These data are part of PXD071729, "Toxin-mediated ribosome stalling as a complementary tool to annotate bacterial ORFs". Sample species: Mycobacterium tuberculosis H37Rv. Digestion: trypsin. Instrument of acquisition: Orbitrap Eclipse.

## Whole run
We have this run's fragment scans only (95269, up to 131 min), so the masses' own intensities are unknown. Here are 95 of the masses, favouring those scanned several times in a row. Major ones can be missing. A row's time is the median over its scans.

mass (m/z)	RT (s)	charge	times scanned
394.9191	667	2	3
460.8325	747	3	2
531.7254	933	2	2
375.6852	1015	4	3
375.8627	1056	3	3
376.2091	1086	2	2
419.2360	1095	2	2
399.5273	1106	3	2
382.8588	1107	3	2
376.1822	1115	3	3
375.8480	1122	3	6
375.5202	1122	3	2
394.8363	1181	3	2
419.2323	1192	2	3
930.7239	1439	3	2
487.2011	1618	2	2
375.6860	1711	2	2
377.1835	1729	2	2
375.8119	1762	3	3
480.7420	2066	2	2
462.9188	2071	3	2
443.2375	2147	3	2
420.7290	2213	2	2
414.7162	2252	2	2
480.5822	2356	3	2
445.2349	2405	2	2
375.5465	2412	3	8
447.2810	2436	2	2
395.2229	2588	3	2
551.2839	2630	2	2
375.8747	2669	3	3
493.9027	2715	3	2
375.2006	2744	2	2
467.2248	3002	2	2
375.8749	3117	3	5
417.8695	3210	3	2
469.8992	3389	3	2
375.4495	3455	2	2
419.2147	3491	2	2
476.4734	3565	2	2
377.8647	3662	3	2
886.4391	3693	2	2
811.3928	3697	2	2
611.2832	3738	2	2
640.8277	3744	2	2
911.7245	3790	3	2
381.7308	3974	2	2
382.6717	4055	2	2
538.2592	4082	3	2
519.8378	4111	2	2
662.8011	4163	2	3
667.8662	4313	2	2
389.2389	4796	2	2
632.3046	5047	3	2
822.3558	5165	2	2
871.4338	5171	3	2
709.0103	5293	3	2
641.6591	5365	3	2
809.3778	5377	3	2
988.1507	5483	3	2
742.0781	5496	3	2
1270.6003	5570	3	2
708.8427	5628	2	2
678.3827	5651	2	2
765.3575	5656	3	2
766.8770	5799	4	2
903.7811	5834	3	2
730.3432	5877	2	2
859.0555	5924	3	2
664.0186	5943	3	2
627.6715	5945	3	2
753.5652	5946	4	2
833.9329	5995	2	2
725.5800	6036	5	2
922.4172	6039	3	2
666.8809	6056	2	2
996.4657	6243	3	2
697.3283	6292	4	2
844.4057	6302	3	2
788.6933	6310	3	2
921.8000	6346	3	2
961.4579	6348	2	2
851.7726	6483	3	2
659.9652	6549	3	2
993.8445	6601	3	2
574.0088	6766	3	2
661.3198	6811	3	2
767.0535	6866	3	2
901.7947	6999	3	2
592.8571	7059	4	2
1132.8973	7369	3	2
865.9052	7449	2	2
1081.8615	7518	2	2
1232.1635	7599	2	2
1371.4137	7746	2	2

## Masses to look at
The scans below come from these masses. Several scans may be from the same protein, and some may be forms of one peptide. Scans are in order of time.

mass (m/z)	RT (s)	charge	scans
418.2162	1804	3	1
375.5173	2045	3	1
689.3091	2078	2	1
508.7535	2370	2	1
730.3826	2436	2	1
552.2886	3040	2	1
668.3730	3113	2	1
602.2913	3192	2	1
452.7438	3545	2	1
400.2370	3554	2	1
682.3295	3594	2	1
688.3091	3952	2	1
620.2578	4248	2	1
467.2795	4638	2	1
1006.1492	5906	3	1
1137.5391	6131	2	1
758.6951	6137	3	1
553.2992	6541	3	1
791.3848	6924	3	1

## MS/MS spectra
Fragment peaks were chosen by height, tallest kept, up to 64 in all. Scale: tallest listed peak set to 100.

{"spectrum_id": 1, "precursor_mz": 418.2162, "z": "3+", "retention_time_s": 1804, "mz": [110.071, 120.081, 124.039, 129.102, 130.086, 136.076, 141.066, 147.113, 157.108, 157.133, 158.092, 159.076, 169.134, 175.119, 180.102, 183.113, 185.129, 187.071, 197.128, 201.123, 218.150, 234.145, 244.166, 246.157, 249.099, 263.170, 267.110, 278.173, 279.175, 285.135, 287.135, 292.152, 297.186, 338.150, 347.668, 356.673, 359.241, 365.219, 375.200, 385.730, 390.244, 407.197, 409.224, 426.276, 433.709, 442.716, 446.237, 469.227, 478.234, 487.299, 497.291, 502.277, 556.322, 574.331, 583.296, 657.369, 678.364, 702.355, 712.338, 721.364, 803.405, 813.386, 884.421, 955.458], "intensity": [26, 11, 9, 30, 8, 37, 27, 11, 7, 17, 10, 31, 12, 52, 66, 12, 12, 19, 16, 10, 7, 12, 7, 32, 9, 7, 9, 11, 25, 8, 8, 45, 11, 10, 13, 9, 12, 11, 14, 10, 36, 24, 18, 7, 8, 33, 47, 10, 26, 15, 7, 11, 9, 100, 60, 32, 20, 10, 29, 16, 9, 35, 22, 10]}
Candidate sequences:
* KYGTTAEHFAK (confidence 90%)
Protein: propanoyl-CoA C-acyltransferase (ltp1, O33332)
Labelled peaks:
- 110.07: imm H
- 120.08: imm F
- 129.10: y1-H2O
- 130.09: y1-NH3
- 136.08: imm Y
- 147.11: y1
- 183.11: y3++
- 201.12: y2-NH3
- 218.15: y2
- 365.22: y3
- 502.28: y4
- 702.36: y6
- 803.41: y7
Likely also present: GELAATEHAEAR/3 at m/z 418.87, with y1 175.12, b2 187.07, y2 246.16, y3 375.20, y4 446.24, y5 583.30, y6 712.34, y7 813.39, y8 884.42, y9 955.46

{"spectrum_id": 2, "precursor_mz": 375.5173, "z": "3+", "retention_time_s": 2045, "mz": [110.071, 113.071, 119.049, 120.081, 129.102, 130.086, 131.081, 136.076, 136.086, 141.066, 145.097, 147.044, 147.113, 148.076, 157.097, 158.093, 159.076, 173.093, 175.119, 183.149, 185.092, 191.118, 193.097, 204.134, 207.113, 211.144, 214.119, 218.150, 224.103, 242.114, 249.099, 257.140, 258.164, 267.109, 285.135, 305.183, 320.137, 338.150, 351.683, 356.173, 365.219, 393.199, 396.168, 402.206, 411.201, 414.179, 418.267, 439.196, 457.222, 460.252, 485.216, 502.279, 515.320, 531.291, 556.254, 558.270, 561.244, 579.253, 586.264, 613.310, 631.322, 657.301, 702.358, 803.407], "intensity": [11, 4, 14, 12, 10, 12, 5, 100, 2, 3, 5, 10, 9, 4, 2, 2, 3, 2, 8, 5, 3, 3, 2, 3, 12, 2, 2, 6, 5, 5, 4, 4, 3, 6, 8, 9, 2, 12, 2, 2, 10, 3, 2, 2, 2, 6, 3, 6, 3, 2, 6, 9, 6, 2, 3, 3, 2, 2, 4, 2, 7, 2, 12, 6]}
Against scan 1, the neutral mass is about 128.10 Da lighter. Shared peaks include that scan's y1, y2, y3, y4, y6 and y7.
Candidate sequences:
* YGTTAEHFAK (confidence 99%)
Protein: propanoyl-CoA C-acyltransferase (ltp1, O33332)
Labelled peaks:
- 110.07: imm H
- 120.08: imm F
- 129.10: y1-H2O
- 130.09: y1-NH3
- 131.08: int. GT-CO
- 136.08: imm Y
- 141.07: int. GT-H2O
- 145.10: int. TA-CO
- 147.11: y1
- 159.08: int. GT
- 173.09: int. TA
- 193.10: a2
- 218.15: y2
- 249.10: int. EH-H2O
- 257.14: int. HF-CO
- 267.11: int. EH
- 285.14: int. HF
- 351.68: y6++
- 356.17: int. HFA
- 365.22: y3
- 393.20: y7-H2O++
- 396.17: int. EHF-H2O
- 402.21: y7++
- 414.18: int. EHF
- 439.20: int. TAEH
- 485.22: int. AEHF
- 502.28: y4
- 613.31: y5-H2O
- 631.32: y5
- 702.36: y6
- 803.41: y7

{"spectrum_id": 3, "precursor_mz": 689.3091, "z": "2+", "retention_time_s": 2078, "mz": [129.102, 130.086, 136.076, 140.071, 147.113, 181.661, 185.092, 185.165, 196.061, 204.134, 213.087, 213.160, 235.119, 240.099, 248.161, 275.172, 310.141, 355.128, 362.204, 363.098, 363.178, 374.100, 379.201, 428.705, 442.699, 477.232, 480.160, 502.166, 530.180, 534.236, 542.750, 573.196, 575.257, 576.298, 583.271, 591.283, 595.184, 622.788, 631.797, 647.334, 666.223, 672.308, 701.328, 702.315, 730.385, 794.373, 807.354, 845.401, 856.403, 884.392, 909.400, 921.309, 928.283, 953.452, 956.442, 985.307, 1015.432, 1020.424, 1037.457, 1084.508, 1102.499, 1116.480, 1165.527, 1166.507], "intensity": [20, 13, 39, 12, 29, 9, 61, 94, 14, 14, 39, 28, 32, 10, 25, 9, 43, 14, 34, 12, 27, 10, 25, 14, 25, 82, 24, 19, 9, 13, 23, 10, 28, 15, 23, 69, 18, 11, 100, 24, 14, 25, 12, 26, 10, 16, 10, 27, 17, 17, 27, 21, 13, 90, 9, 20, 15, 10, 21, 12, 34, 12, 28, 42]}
Candidate sequences:
* DPPDPHQPDMTK (confidence 99%)
Protein: Secreted protein (Rv0061c, I6X8E6)
Labelled peaks:
- 129.10: y1-H2O
- 130.09: y1-NH3
- 147.11: y1
- 185.09: a2
- 213.09: b2
- 235.12: int. PH
- 248.16: y2
- 310.14: b3
- 363.18: int. PHQ
- 379.20: y3
- 428.71: y7++
- 442.70: b8++
- 477.23: y8++
- 575.26: int. PDPHQ
- 583.27: y10++
- 591.28: y5
- 622.79: y11-H2O++
- 631.80: y11++
- 672.31: int. PPDPHQ
- 701.33: y6-H2O
- 702.32: y6-NH3
- 856.40: y7
- 884.39: b8
- 953.45: y8
- 1165.53: y10

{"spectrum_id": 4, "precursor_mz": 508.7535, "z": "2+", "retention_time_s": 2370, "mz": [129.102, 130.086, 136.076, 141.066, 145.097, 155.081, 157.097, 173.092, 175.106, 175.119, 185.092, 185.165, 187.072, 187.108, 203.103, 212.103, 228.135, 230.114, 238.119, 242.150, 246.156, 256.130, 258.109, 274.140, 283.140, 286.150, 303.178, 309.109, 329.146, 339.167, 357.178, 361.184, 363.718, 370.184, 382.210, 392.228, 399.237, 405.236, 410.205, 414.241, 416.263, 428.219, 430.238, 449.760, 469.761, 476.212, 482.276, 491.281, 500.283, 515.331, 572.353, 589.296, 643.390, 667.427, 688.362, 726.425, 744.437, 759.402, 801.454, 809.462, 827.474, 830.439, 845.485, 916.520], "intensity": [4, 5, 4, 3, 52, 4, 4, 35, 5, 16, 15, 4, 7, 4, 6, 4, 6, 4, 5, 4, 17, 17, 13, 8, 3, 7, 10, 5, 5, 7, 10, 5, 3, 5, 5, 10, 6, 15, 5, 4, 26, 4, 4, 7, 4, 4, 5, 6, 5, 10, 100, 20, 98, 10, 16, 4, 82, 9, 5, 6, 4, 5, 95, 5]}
Candidate sequences:
* ADAAVIDDAR (confidence 99%)
Protein: XshC-Cox1 family protein (Rv0376c, O53711)
Labelled peaks:
- 175.12: y1
- 187.07: b2
- 230.11: a3
- 246.16: y2
- 258.11: b3
- 286.15: y5-H2O++
- 329.15: b4
- 361.18: y3
- 410.21: b5-H2O
- 428.22: b5
- 476.21: y4
- 589.30: y5
- 688.36: y6
- 759.40: y7
- 830.44: y8
Likely also present: TATTAGVLQR/2 at m/z 509.29, with b2 173.09, b3 274.14, y2 303.18, y3 416.26, y4 515.33, y5 572.35, y6 643.39, y7 744.44, y8 845.49, y9 916.52

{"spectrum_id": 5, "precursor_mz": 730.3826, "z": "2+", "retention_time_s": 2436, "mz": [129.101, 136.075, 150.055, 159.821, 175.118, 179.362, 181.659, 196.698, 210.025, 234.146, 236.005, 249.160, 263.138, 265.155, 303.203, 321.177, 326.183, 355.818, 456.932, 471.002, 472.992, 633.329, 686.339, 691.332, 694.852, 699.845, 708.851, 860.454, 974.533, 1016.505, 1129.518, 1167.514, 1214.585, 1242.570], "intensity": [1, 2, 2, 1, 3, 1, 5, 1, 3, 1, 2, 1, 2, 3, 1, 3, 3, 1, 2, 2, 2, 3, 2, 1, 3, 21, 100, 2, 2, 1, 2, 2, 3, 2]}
Candidate sequences: not identified

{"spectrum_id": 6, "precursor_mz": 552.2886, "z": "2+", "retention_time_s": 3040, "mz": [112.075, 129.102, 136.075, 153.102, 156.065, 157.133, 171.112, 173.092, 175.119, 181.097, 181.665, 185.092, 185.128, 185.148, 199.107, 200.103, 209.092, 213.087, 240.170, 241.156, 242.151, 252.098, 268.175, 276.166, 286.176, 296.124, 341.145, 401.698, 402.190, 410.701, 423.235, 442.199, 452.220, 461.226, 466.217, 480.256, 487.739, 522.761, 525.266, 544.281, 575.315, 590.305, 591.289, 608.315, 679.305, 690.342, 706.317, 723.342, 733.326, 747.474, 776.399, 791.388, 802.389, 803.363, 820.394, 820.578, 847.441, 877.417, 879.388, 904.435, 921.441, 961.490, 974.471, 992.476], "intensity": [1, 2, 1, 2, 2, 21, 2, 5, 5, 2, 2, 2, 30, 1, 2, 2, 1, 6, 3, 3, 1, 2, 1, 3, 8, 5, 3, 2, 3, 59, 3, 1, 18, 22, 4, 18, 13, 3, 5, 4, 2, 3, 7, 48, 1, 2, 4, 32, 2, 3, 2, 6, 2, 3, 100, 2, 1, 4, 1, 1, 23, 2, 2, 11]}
Candidate sequences:
* AAGLTDAELSR (confidence 90%)
Protein: XshC-Cox1 family protein (Rv0376c, O53711)
Labelled peaks:
- 175.12: y1
- 200.10: b3
- 575.32: y5
- 690.34: y6
- 791.39: y7
- 961.49: y9
Likely also present: LATPDQGFTR/2 at m/z 553.29, with b2 185.13, y2 276.17, b3 286.18, y3 423.24, y4 480.26, y5 608.32, y6 723.34, y7 820.39, y8 921.44, y9 992.48

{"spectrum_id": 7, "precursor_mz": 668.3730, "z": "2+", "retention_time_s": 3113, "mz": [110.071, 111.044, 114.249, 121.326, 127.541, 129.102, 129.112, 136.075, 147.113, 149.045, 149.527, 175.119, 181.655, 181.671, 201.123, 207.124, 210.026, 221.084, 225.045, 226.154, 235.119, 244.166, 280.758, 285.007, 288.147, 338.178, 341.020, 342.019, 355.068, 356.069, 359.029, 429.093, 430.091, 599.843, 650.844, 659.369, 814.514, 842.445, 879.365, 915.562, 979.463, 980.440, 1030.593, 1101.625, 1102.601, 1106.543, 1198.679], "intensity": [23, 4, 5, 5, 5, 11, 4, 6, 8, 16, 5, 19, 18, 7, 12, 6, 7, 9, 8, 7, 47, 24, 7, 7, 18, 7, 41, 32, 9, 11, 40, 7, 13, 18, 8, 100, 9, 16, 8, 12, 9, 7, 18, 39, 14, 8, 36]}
Candidate sequences:
* HPADTQTVLVVR (confidence 99%)
Protein: 8-oxo-(d)GTP phosphatase (mutT1, P9WIY3)
Labelled peaks:
- 110.07: imm H
- 129.11: imm R
- 175.12: y1
- 201.12: int. TV
- 207.12: a2
- 235.12: b2
- 288.15: b3-H2O
- 599.84: y11++
- 659.37: precursor-H2O++
- 814.51: y7
- 915.56: y8
- 1030.59: y9
- 1101.63: y10
- 1198.68: y11

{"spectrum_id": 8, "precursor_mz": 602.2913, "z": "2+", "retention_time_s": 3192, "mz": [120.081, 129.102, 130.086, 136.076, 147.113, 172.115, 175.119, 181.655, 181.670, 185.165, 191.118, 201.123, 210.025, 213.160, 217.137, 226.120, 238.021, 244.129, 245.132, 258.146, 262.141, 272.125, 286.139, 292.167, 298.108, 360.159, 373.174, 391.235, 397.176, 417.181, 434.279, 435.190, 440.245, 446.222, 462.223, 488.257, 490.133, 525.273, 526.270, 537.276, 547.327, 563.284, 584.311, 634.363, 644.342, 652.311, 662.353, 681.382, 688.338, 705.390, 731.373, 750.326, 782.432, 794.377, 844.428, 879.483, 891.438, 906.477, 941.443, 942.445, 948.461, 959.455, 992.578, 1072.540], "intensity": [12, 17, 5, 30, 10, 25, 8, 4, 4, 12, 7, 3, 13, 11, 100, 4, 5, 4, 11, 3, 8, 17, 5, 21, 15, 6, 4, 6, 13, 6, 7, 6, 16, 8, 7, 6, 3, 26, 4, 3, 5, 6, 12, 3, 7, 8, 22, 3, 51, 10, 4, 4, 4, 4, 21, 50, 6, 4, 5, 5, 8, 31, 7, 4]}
Candidate sequences: not identified

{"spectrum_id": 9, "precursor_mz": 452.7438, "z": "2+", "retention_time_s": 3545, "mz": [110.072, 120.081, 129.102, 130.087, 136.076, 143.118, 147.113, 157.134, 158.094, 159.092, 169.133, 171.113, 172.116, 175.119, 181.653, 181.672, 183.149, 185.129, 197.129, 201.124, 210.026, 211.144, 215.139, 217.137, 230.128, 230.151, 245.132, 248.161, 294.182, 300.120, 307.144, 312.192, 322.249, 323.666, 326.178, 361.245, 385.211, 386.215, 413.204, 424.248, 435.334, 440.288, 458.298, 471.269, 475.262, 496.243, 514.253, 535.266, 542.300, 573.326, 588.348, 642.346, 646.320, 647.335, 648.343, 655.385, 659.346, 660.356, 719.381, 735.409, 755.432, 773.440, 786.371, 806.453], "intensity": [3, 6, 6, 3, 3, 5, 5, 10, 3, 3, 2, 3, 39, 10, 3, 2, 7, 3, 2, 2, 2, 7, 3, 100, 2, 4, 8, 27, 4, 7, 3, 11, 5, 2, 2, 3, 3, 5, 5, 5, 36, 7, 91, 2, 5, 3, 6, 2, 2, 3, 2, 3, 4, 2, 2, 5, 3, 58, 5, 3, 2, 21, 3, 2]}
Candidate sequences:
* MISDPLTK (confidence 99%)
Protein: propanoyl-CoA C-acyltransferase (ltp1, O33332)
Labelled peaks:
- 129.10: y1-H2O
- 130.09: y1-NH3
- 147.11: y1
- 183.15: int. PL-CO
- 197.13: int. LT-H2O
- 201.12: int. IS
- 211.14: int. PL
- 215.14: int. LT
- 217.14: a2
- 230.15: y2-H2O
- 245.13: b2
- 248.16: y2
- 294.18: int. PLT-H2O
- 300.12: int. SDP
- 312.19: int. PLT
- 361.25: y3
- 413.20: int. ISDP
- 440.29: y4-H2O
- 458.30: y4
- 573.33: y5
- 642.35: y6-H2O
- 660.36: y6
- 755.43: y7-H2O
- 773.44: y7

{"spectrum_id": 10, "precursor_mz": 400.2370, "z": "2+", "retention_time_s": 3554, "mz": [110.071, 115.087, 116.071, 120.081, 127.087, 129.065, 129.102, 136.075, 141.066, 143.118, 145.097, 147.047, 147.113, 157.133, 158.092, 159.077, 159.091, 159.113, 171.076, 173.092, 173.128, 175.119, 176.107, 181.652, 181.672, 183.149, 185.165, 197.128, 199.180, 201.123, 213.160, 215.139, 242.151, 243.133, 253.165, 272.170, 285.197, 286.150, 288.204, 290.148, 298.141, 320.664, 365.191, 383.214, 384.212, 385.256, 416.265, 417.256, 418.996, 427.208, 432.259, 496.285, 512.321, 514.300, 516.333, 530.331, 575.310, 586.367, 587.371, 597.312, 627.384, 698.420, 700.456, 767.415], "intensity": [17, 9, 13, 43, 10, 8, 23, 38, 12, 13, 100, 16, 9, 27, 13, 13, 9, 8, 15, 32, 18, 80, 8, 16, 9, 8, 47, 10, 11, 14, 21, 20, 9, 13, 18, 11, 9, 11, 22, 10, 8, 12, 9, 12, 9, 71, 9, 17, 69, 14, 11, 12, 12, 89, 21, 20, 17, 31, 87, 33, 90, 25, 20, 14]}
Candidate sequences:
* TAIELRP (confidence 99%)
Protein: FHA domain-containing protein FhaB (fhaB, P9WJB5)
Labelled peaks:
- 116.07: y1
- 145.10: a2
- 173.09: b2
- 272.17: y2
- 385.26: y3
- 496.29: y4-H2O
- 512.32: int. IELR
- 514.30: y4
- 627.38: y5
- 698.42: y6

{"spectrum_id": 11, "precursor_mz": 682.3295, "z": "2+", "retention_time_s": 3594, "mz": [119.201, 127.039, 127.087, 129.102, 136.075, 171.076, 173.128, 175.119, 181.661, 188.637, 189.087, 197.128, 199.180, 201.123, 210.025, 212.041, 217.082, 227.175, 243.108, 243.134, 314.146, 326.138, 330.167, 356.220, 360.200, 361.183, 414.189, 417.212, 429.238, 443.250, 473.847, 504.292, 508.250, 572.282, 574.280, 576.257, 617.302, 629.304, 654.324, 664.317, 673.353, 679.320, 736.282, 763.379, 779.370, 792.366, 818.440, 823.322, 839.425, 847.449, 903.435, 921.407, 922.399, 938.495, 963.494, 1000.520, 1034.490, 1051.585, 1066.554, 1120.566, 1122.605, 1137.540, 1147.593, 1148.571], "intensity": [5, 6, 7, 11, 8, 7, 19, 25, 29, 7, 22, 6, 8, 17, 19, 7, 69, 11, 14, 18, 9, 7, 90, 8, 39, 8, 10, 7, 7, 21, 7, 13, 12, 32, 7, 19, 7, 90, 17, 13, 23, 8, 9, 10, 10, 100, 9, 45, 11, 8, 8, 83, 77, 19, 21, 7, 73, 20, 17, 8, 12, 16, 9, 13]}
Candidate sequences:
* SEILEYGPDGQR (confidence 99%)
Protein: XshC-Cox1 family protein (Rv0376c, O53711)
Labelled peaks:
- 136.08: imm Y
- 175.12: y1
- 189.09: a2
- 199.18: int. IL-CO
- 217.08: b2
- 227.18: int. IL
- 243.13: int. EI
- 330.17: b3
- 356.22: int. EIL
- 360.20: y3
- 443.25: b4
- 629.30: y6
- 921.41: y8
- 1034.49: y9
Likely also present: NQAIVVETTAYR/2 at m/z 682.86, with b2 243.11, b3 314.15, y7 839.43, y8 938.50, y9 1051.59

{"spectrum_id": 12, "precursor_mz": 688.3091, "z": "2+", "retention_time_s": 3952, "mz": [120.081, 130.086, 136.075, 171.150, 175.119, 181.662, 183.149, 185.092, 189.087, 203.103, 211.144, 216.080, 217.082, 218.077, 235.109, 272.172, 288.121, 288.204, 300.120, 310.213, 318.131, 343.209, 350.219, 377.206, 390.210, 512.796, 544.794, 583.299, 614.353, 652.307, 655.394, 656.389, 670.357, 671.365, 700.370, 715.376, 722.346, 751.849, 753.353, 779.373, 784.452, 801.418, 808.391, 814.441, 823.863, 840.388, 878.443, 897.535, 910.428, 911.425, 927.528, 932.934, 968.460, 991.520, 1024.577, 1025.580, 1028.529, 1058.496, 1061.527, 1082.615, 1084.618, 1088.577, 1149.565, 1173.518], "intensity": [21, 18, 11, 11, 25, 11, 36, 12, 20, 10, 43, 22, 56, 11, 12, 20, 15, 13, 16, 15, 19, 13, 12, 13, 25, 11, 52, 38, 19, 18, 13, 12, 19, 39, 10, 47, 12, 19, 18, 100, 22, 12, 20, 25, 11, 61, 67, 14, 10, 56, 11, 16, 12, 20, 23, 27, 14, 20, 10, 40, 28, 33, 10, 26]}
Candidate sequences:
* TTDFASTFDGSAR (confidence 99%)
Protein: propanoyl-CoA C-acyltransferase (ltp1, O33332)
Labelled peaks:
- 120.08: imm F
- 175.12: y1
- 185.09: b2-H2O
- 203.10: b2
- 300.12: b3-H2O
- 318.13: b3
- 390.21: y4
- 652.31: y6
- 753.35: y7
- 840.39: y8
- 911.43: y9
- 1058.50: y10
- 1173.52: y11

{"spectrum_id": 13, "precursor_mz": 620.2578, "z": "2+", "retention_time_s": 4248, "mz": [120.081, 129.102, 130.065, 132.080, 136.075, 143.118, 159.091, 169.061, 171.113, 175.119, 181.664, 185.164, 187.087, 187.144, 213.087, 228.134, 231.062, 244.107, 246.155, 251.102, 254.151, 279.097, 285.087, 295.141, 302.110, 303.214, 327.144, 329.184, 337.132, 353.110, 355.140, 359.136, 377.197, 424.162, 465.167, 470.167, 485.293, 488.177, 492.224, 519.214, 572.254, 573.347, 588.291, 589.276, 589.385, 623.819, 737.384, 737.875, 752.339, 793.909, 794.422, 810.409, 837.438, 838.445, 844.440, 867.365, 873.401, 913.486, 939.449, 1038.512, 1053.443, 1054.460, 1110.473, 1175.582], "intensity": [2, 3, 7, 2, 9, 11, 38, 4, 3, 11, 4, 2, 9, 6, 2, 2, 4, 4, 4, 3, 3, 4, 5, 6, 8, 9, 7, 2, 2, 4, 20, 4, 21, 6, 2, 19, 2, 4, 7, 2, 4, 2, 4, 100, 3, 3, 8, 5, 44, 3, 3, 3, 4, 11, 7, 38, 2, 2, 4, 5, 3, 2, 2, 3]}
Candidate sequences:
* EGWDYPDMAR (confidence 99%)
Protein: propanoyl-CoA C-acyltransferase (ltp1, O33332)
Labelled peaks:
- 136.08: imm Y
- 159.09: imm W
- 169.06: b2-H2O
- 175.12: y1
- 213.09: int. PD
- 244.11: int. GW
- 246.16: y2
- 251.10: int. DY-CO
- 279.10: int. DY
- 295.14: y5++
- 355.14: b3-H2O
- 359.14: int. GWD
- 377.20: y3
- 470.17: b4-H2O
- 488.18: b4
- 492.22: y4
- 572.25: y5-NH3
- 589.28: y5
- 752.34: y6
- 867.37: y7
- 1053.44: y8
- 1110.47: y9

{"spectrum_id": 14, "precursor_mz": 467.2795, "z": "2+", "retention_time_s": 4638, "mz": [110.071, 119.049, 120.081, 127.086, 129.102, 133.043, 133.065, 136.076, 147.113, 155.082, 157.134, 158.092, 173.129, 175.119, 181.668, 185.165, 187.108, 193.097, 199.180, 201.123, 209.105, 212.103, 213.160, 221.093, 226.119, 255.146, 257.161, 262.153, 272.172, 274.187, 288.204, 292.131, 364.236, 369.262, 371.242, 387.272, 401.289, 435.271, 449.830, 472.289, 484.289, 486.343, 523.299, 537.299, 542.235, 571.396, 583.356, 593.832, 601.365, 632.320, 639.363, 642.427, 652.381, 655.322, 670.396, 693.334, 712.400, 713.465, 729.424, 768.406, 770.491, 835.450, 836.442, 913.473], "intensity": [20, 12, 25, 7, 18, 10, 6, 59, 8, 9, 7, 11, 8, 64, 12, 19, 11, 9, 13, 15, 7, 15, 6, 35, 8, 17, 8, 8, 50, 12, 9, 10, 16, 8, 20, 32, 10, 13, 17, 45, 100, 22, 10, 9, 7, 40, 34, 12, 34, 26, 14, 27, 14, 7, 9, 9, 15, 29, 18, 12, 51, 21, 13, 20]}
Candidate sequences:
* YGAAGLLLR (confidence 99%)
Protein: Putative 8-oxo-dGTP diphosphatase 3 (mutT3, P9WIX9)
Labelled peaks:
- 136.08: imm Y
- 158.09: y1-NH3
- 175.12: y1
- 193.10: a2
- 221.09: b2
- 288.20: y2
- 292.13: b3
- 401.29: y3
- 571.40: y5
- 642.43: y6
- 713.47: y7
- 770.49: y8
Likely also present: RLVDVSQDVIVR/3 at m/z 466.94, with y2 274.19, b3 369.26, y3 387.27, b4 484.29, y4 486.34, b5 583.36, y5 601.37, y6 729.42, b8 913.47

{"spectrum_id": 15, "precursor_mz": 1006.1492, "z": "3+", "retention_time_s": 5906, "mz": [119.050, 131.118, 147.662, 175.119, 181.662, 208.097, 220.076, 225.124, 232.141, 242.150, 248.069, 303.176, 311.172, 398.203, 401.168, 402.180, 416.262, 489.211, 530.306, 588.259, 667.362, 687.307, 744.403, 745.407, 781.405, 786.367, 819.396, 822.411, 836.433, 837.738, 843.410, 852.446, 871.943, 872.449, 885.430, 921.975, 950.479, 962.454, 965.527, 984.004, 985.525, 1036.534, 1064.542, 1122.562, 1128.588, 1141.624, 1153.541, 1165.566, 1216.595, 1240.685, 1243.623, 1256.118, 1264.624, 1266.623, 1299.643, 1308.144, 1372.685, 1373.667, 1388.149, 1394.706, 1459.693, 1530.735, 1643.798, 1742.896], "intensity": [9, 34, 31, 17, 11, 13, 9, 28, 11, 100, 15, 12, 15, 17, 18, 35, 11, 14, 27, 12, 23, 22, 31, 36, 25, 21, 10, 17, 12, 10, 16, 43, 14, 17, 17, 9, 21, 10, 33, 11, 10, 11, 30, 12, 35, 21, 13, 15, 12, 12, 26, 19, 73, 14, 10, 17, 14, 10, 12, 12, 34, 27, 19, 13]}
Candidate sequences:
* LQC[Carbamidomethyl]SPTSDGSAAVVLASEDYLANHNLAGR (confidence 99%)
Protein: propanoyl-CoA C-acyltransferase (ltp1, O33332)
Labelled peaks:
- 175.12: y1
- 220.08: int. C[Carbamidomethyl]S-CO
- 225.12: b2-NH3
- 232.14: y2
- 242.15: b2
- 248.07: int. C[Carbamidomethyl]S
- 303.18: y3
- 401.17: int. PTSD
- 402.18: b3
- 416.26: y4
- 489.21: b4
- 530.31: y5
- 667.36: y6
- 687.31: b6
- 781.41: y7
- 822.41: y15++
- 852.45: y8
- 871.94: y16++
- 872.45: y16++ 13C
- 965.53: y9
- 984.00: y19-NH3++
- 1064.54: y21++
- 1128.59: y10
- 1165.57: y23++
- 1243.62: y11
- 1256.12: y25-NH3++
- 1264.62: y25++
- 1299.64: y26-NH3++
- 1308.14: y26++
- 1388.15: y27++
- 1459.69: y13
- 1530.74: y14
- 1643.80: y15
- 1742.90: y16

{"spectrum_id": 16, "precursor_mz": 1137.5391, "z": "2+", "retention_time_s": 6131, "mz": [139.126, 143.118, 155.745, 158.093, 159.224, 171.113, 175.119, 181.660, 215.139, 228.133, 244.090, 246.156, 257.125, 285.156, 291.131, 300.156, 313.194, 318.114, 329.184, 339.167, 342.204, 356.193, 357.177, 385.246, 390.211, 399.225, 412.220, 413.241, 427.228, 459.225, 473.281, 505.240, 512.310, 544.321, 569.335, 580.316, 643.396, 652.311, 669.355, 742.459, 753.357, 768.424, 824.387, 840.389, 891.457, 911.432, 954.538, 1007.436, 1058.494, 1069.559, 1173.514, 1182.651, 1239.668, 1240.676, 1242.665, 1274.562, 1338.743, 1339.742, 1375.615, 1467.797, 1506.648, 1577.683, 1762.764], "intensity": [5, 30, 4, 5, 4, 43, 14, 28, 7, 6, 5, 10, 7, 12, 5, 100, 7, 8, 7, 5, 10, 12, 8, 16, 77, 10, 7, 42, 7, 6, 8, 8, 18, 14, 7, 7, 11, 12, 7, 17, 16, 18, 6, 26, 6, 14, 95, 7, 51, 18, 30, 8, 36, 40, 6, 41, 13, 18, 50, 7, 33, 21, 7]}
Against scan 12, the neutral mass is about 898.46 Da heavier. Shared peaks include that scan's y1, y4, y6, y7, y8, y9, y10 and y11.
Candidate sequences:
* AVEIVGQAMTTDFASTFDGSAR (confidence 99%)
Protein: propanoyl-CoA C-acyltransferase (ltp1, O33332)
Labelled peaks:
- 143.12: a2
- 158.09: y1-NH3
- 171.11: b2
- 175.12: y1
- 246.16: y2
- 257.13: int. GQA
- 285.16: int. VGQ
- 300.16: b3
- 342.20: int. VEI
- 356.19: int. VGQA
- 385.25: a4
- 390.21: y4
- 399.23: int. EIVG
- 413.24: b4
- 505.24: y5
- 512.31: b5
- 569.34: b6
- 652.31: y6
- 753.36: y7
- 768.42: b8
- 840.39: y8
- 911.43: y9
- 1058.49: y10
- 1173.51: y11
- 1274.56: y12
- 1375.62: y13
- 1506.65: y14
- 1577.68: y15
- 1762.76: y17
Likely also present: LGGEMFGGGQVGLDPDVVAQVAR/2 at m/z 1136.57, with b3 228.13, b4 357.18, y4 473.28, y5 544.32, y7 742.46, y9 954.54, y10 1069.56, y11 1182.65, y12 1239.67, y13 1338.74

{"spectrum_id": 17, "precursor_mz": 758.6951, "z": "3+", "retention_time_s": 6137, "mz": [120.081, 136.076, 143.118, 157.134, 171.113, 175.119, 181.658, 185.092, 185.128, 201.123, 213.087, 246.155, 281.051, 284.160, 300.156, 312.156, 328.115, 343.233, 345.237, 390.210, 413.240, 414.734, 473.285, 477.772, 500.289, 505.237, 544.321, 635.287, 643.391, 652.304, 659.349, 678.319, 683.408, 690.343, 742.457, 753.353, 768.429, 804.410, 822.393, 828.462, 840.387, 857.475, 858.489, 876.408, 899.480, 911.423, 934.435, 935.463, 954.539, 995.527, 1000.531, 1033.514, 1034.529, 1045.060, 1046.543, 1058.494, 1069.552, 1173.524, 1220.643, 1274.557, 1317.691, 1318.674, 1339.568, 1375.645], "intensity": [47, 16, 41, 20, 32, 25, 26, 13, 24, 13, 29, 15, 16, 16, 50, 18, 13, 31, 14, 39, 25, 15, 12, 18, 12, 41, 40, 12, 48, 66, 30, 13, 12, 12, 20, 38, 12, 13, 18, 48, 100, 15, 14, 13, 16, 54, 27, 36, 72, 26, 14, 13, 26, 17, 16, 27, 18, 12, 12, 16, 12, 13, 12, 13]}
Same neutral mass as scan 16, at another charge and at about the same time. Shared peaks include that scan's y5, y6, y7, y8, y9, y10, y11 and y12.
Candidate sequences:
* AVEIVGQAMTTDFASTFDGSAR (confidence 99%)
Protein: propanoyl-CoA C-acyltransferase (ltp1, O33332)
Labelled peaks:
- 120.08: imm F
- 143.12: a2
- 171.11: b2
- 175.12: y1
- 246.16: y2
- 300.16: b3
- 390.21: y4
- 413.24: b4
- 505.24: y5
- 635.29: y6-NH3
- 652.30: y6
- 753.35: y7
- 768.43: b8
- 840.39: y8
- 899.48: b9
- 911.42: y9
- 1058.49: y10
- 1173.52: y11
- 1274.56: y12

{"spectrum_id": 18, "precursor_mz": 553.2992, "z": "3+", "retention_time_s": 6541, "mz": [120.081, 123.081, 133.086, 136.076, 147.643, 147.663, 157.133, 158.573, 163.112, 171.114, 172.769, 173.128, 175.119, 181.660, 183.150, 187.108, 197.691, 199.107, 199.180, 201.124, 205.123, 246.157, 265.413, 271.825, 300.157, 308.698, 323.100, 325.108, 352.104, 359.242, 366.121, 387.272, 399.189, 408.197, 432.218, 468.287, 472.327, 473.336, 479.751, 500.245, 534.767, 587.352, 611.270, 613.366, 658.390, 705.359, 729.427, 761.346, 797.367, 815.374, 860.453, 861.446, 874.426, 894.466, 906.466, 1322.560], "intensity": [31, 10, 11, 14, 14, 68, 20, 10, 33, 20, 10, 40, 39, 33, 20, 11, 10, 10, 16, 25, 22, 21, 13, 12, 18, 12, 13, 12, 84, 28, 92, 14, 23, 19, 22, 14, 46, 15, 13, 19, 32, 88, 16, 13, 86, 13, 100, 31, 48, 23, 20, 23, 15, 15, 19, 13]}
Candidate sequences:
* TPEETAVSIAADIIAR via the M+1 peak (confidence 99%)
Protein: XshC-Cox1 family protein (Rv0376c, O53711)
Labelled peaks:
- 171.11: a2
- 175.12: y1
- 199.11: b2
- 246.16: y2
- 300.16: a3
- 359.24: y3
- 472.33: y4
- 587.35: y5
- 611.27: b6-H2O
- 658.39: y6
- 729.43: y7
- 797.37: b8-H2O
- 815.37: b8

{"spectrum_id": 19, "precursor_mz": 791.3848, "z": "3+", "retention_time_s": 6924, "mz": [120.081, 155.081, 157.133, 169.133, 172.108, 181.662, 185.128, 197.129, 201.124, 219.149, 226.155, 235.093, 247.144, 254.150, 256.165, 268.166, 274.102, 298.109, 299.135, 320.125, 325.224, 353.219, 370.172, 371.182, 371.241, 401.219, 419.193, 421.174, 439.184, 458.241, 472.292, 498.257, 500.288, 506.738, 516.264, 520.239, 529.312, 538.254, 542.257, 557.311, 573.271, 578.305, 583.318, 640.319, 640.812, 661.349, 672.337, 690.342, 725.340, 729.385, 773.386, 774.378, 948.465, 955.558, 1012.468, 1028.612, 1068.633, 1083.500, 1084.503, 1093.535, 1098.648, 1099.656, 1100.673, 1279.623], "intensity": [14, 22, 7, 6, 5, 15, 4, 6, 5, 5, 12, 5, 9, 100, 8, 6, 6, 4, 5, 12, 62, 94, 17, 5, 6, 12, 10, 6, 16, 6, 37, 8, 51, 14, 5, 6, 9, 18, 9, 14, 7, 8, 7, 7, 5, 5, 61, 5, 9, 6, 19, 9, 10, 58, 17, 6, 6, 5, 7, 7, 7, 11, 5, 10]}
Candidate sequences:
* ALAEIDEFGFPVAPW[Trp->Kynurenin]M[Oxidation]FGAAGR (confidence 40%)
* none of these (confidence 60%)
Protein: propanoyl-CoA C-acyltransferase (ltp1, O33332), if the peptide is right
Labelled peaks:
- 120.08: imm F
- 157.13: a2
- 185.13: b2
- 256.17: b3
- 506.74: y9++
- 542.26: y10++
- 578.31: y6
- 640.32: y12++
- 725.34: y7
- 948.47: y9-CH4SO
- 1012.47: y9
- 1083.50: y10
- 1084.50: y10 13C
- 1093.54: b10
- 1279.62: y12

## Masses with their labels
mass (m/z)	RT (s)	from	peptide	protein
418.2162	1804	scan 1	KYGTTAEHFAK	ltp1
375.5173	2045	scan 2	YGTTAEHFAK	ltp1
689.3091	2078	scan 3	DPPDPHQPDMTK	Secreted protein (I6X8E6)
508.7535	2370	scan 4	ADAAVIDDAR	XshC-Cox1 family protein (O53711)
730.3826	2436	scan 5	not assigned	-
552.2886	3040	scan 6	AAGLTDAELSR	XshC-Cox1 family protein (O53711)
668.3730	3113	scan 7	HPADTQTVLVVR	mutT1
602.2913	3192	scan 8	not assigned	-
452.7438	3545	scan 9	MISDPLTK	ltp1
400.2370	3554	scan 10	TAIELRP	fhaB
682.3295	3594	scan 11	SEILEYGPDGQR	XshC-Cox1 family protein (O53711)
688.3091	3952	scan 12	TTDFASTFDGSAR	ltp1
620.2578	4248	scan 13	EGWDYPDMAR	ltp1
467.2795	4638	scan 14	YGAAGLLLR	mutT3
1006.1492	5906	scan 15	LQC[Carbamidomethyl]SPTSDGSAAVVLASEDYLANHNLAGR	ltp1
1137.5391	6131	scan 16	AVEIVGQAMTTDFASTFDGSAR	ltp1
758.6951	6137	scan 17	AVEIVGQAMTTDFASTFDGSAR	ltp1
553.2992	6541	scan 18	TPEETAVSIAADIIAR via the M+1 peak	XshC-Cox1 family protein (O53711)
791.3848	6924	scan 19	ALAEIDEFGFPVAPW[Trp->Kynurenin]M[Oxidation]FGAAGR (only a guess)	ltp1, if the peptide is right

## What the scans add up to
- Scans 1, 2, 9, 12, 13, 15, 16 and 17: 7 peptides of propanoyl-CoA C-acyltransferase (ltp1, O33332). These scans cover residues 27-36, 167-177 and 208-266 of its 401 residues. Scan 19 may belong here too.
- Scans 4, 6, 11 and 18: 4 peptides of XshC-Cox1 family protein (Rv0376c, O53711). These scans cover residues 152-161, 169-180, 309-319 and 332-347 of its 380 residues.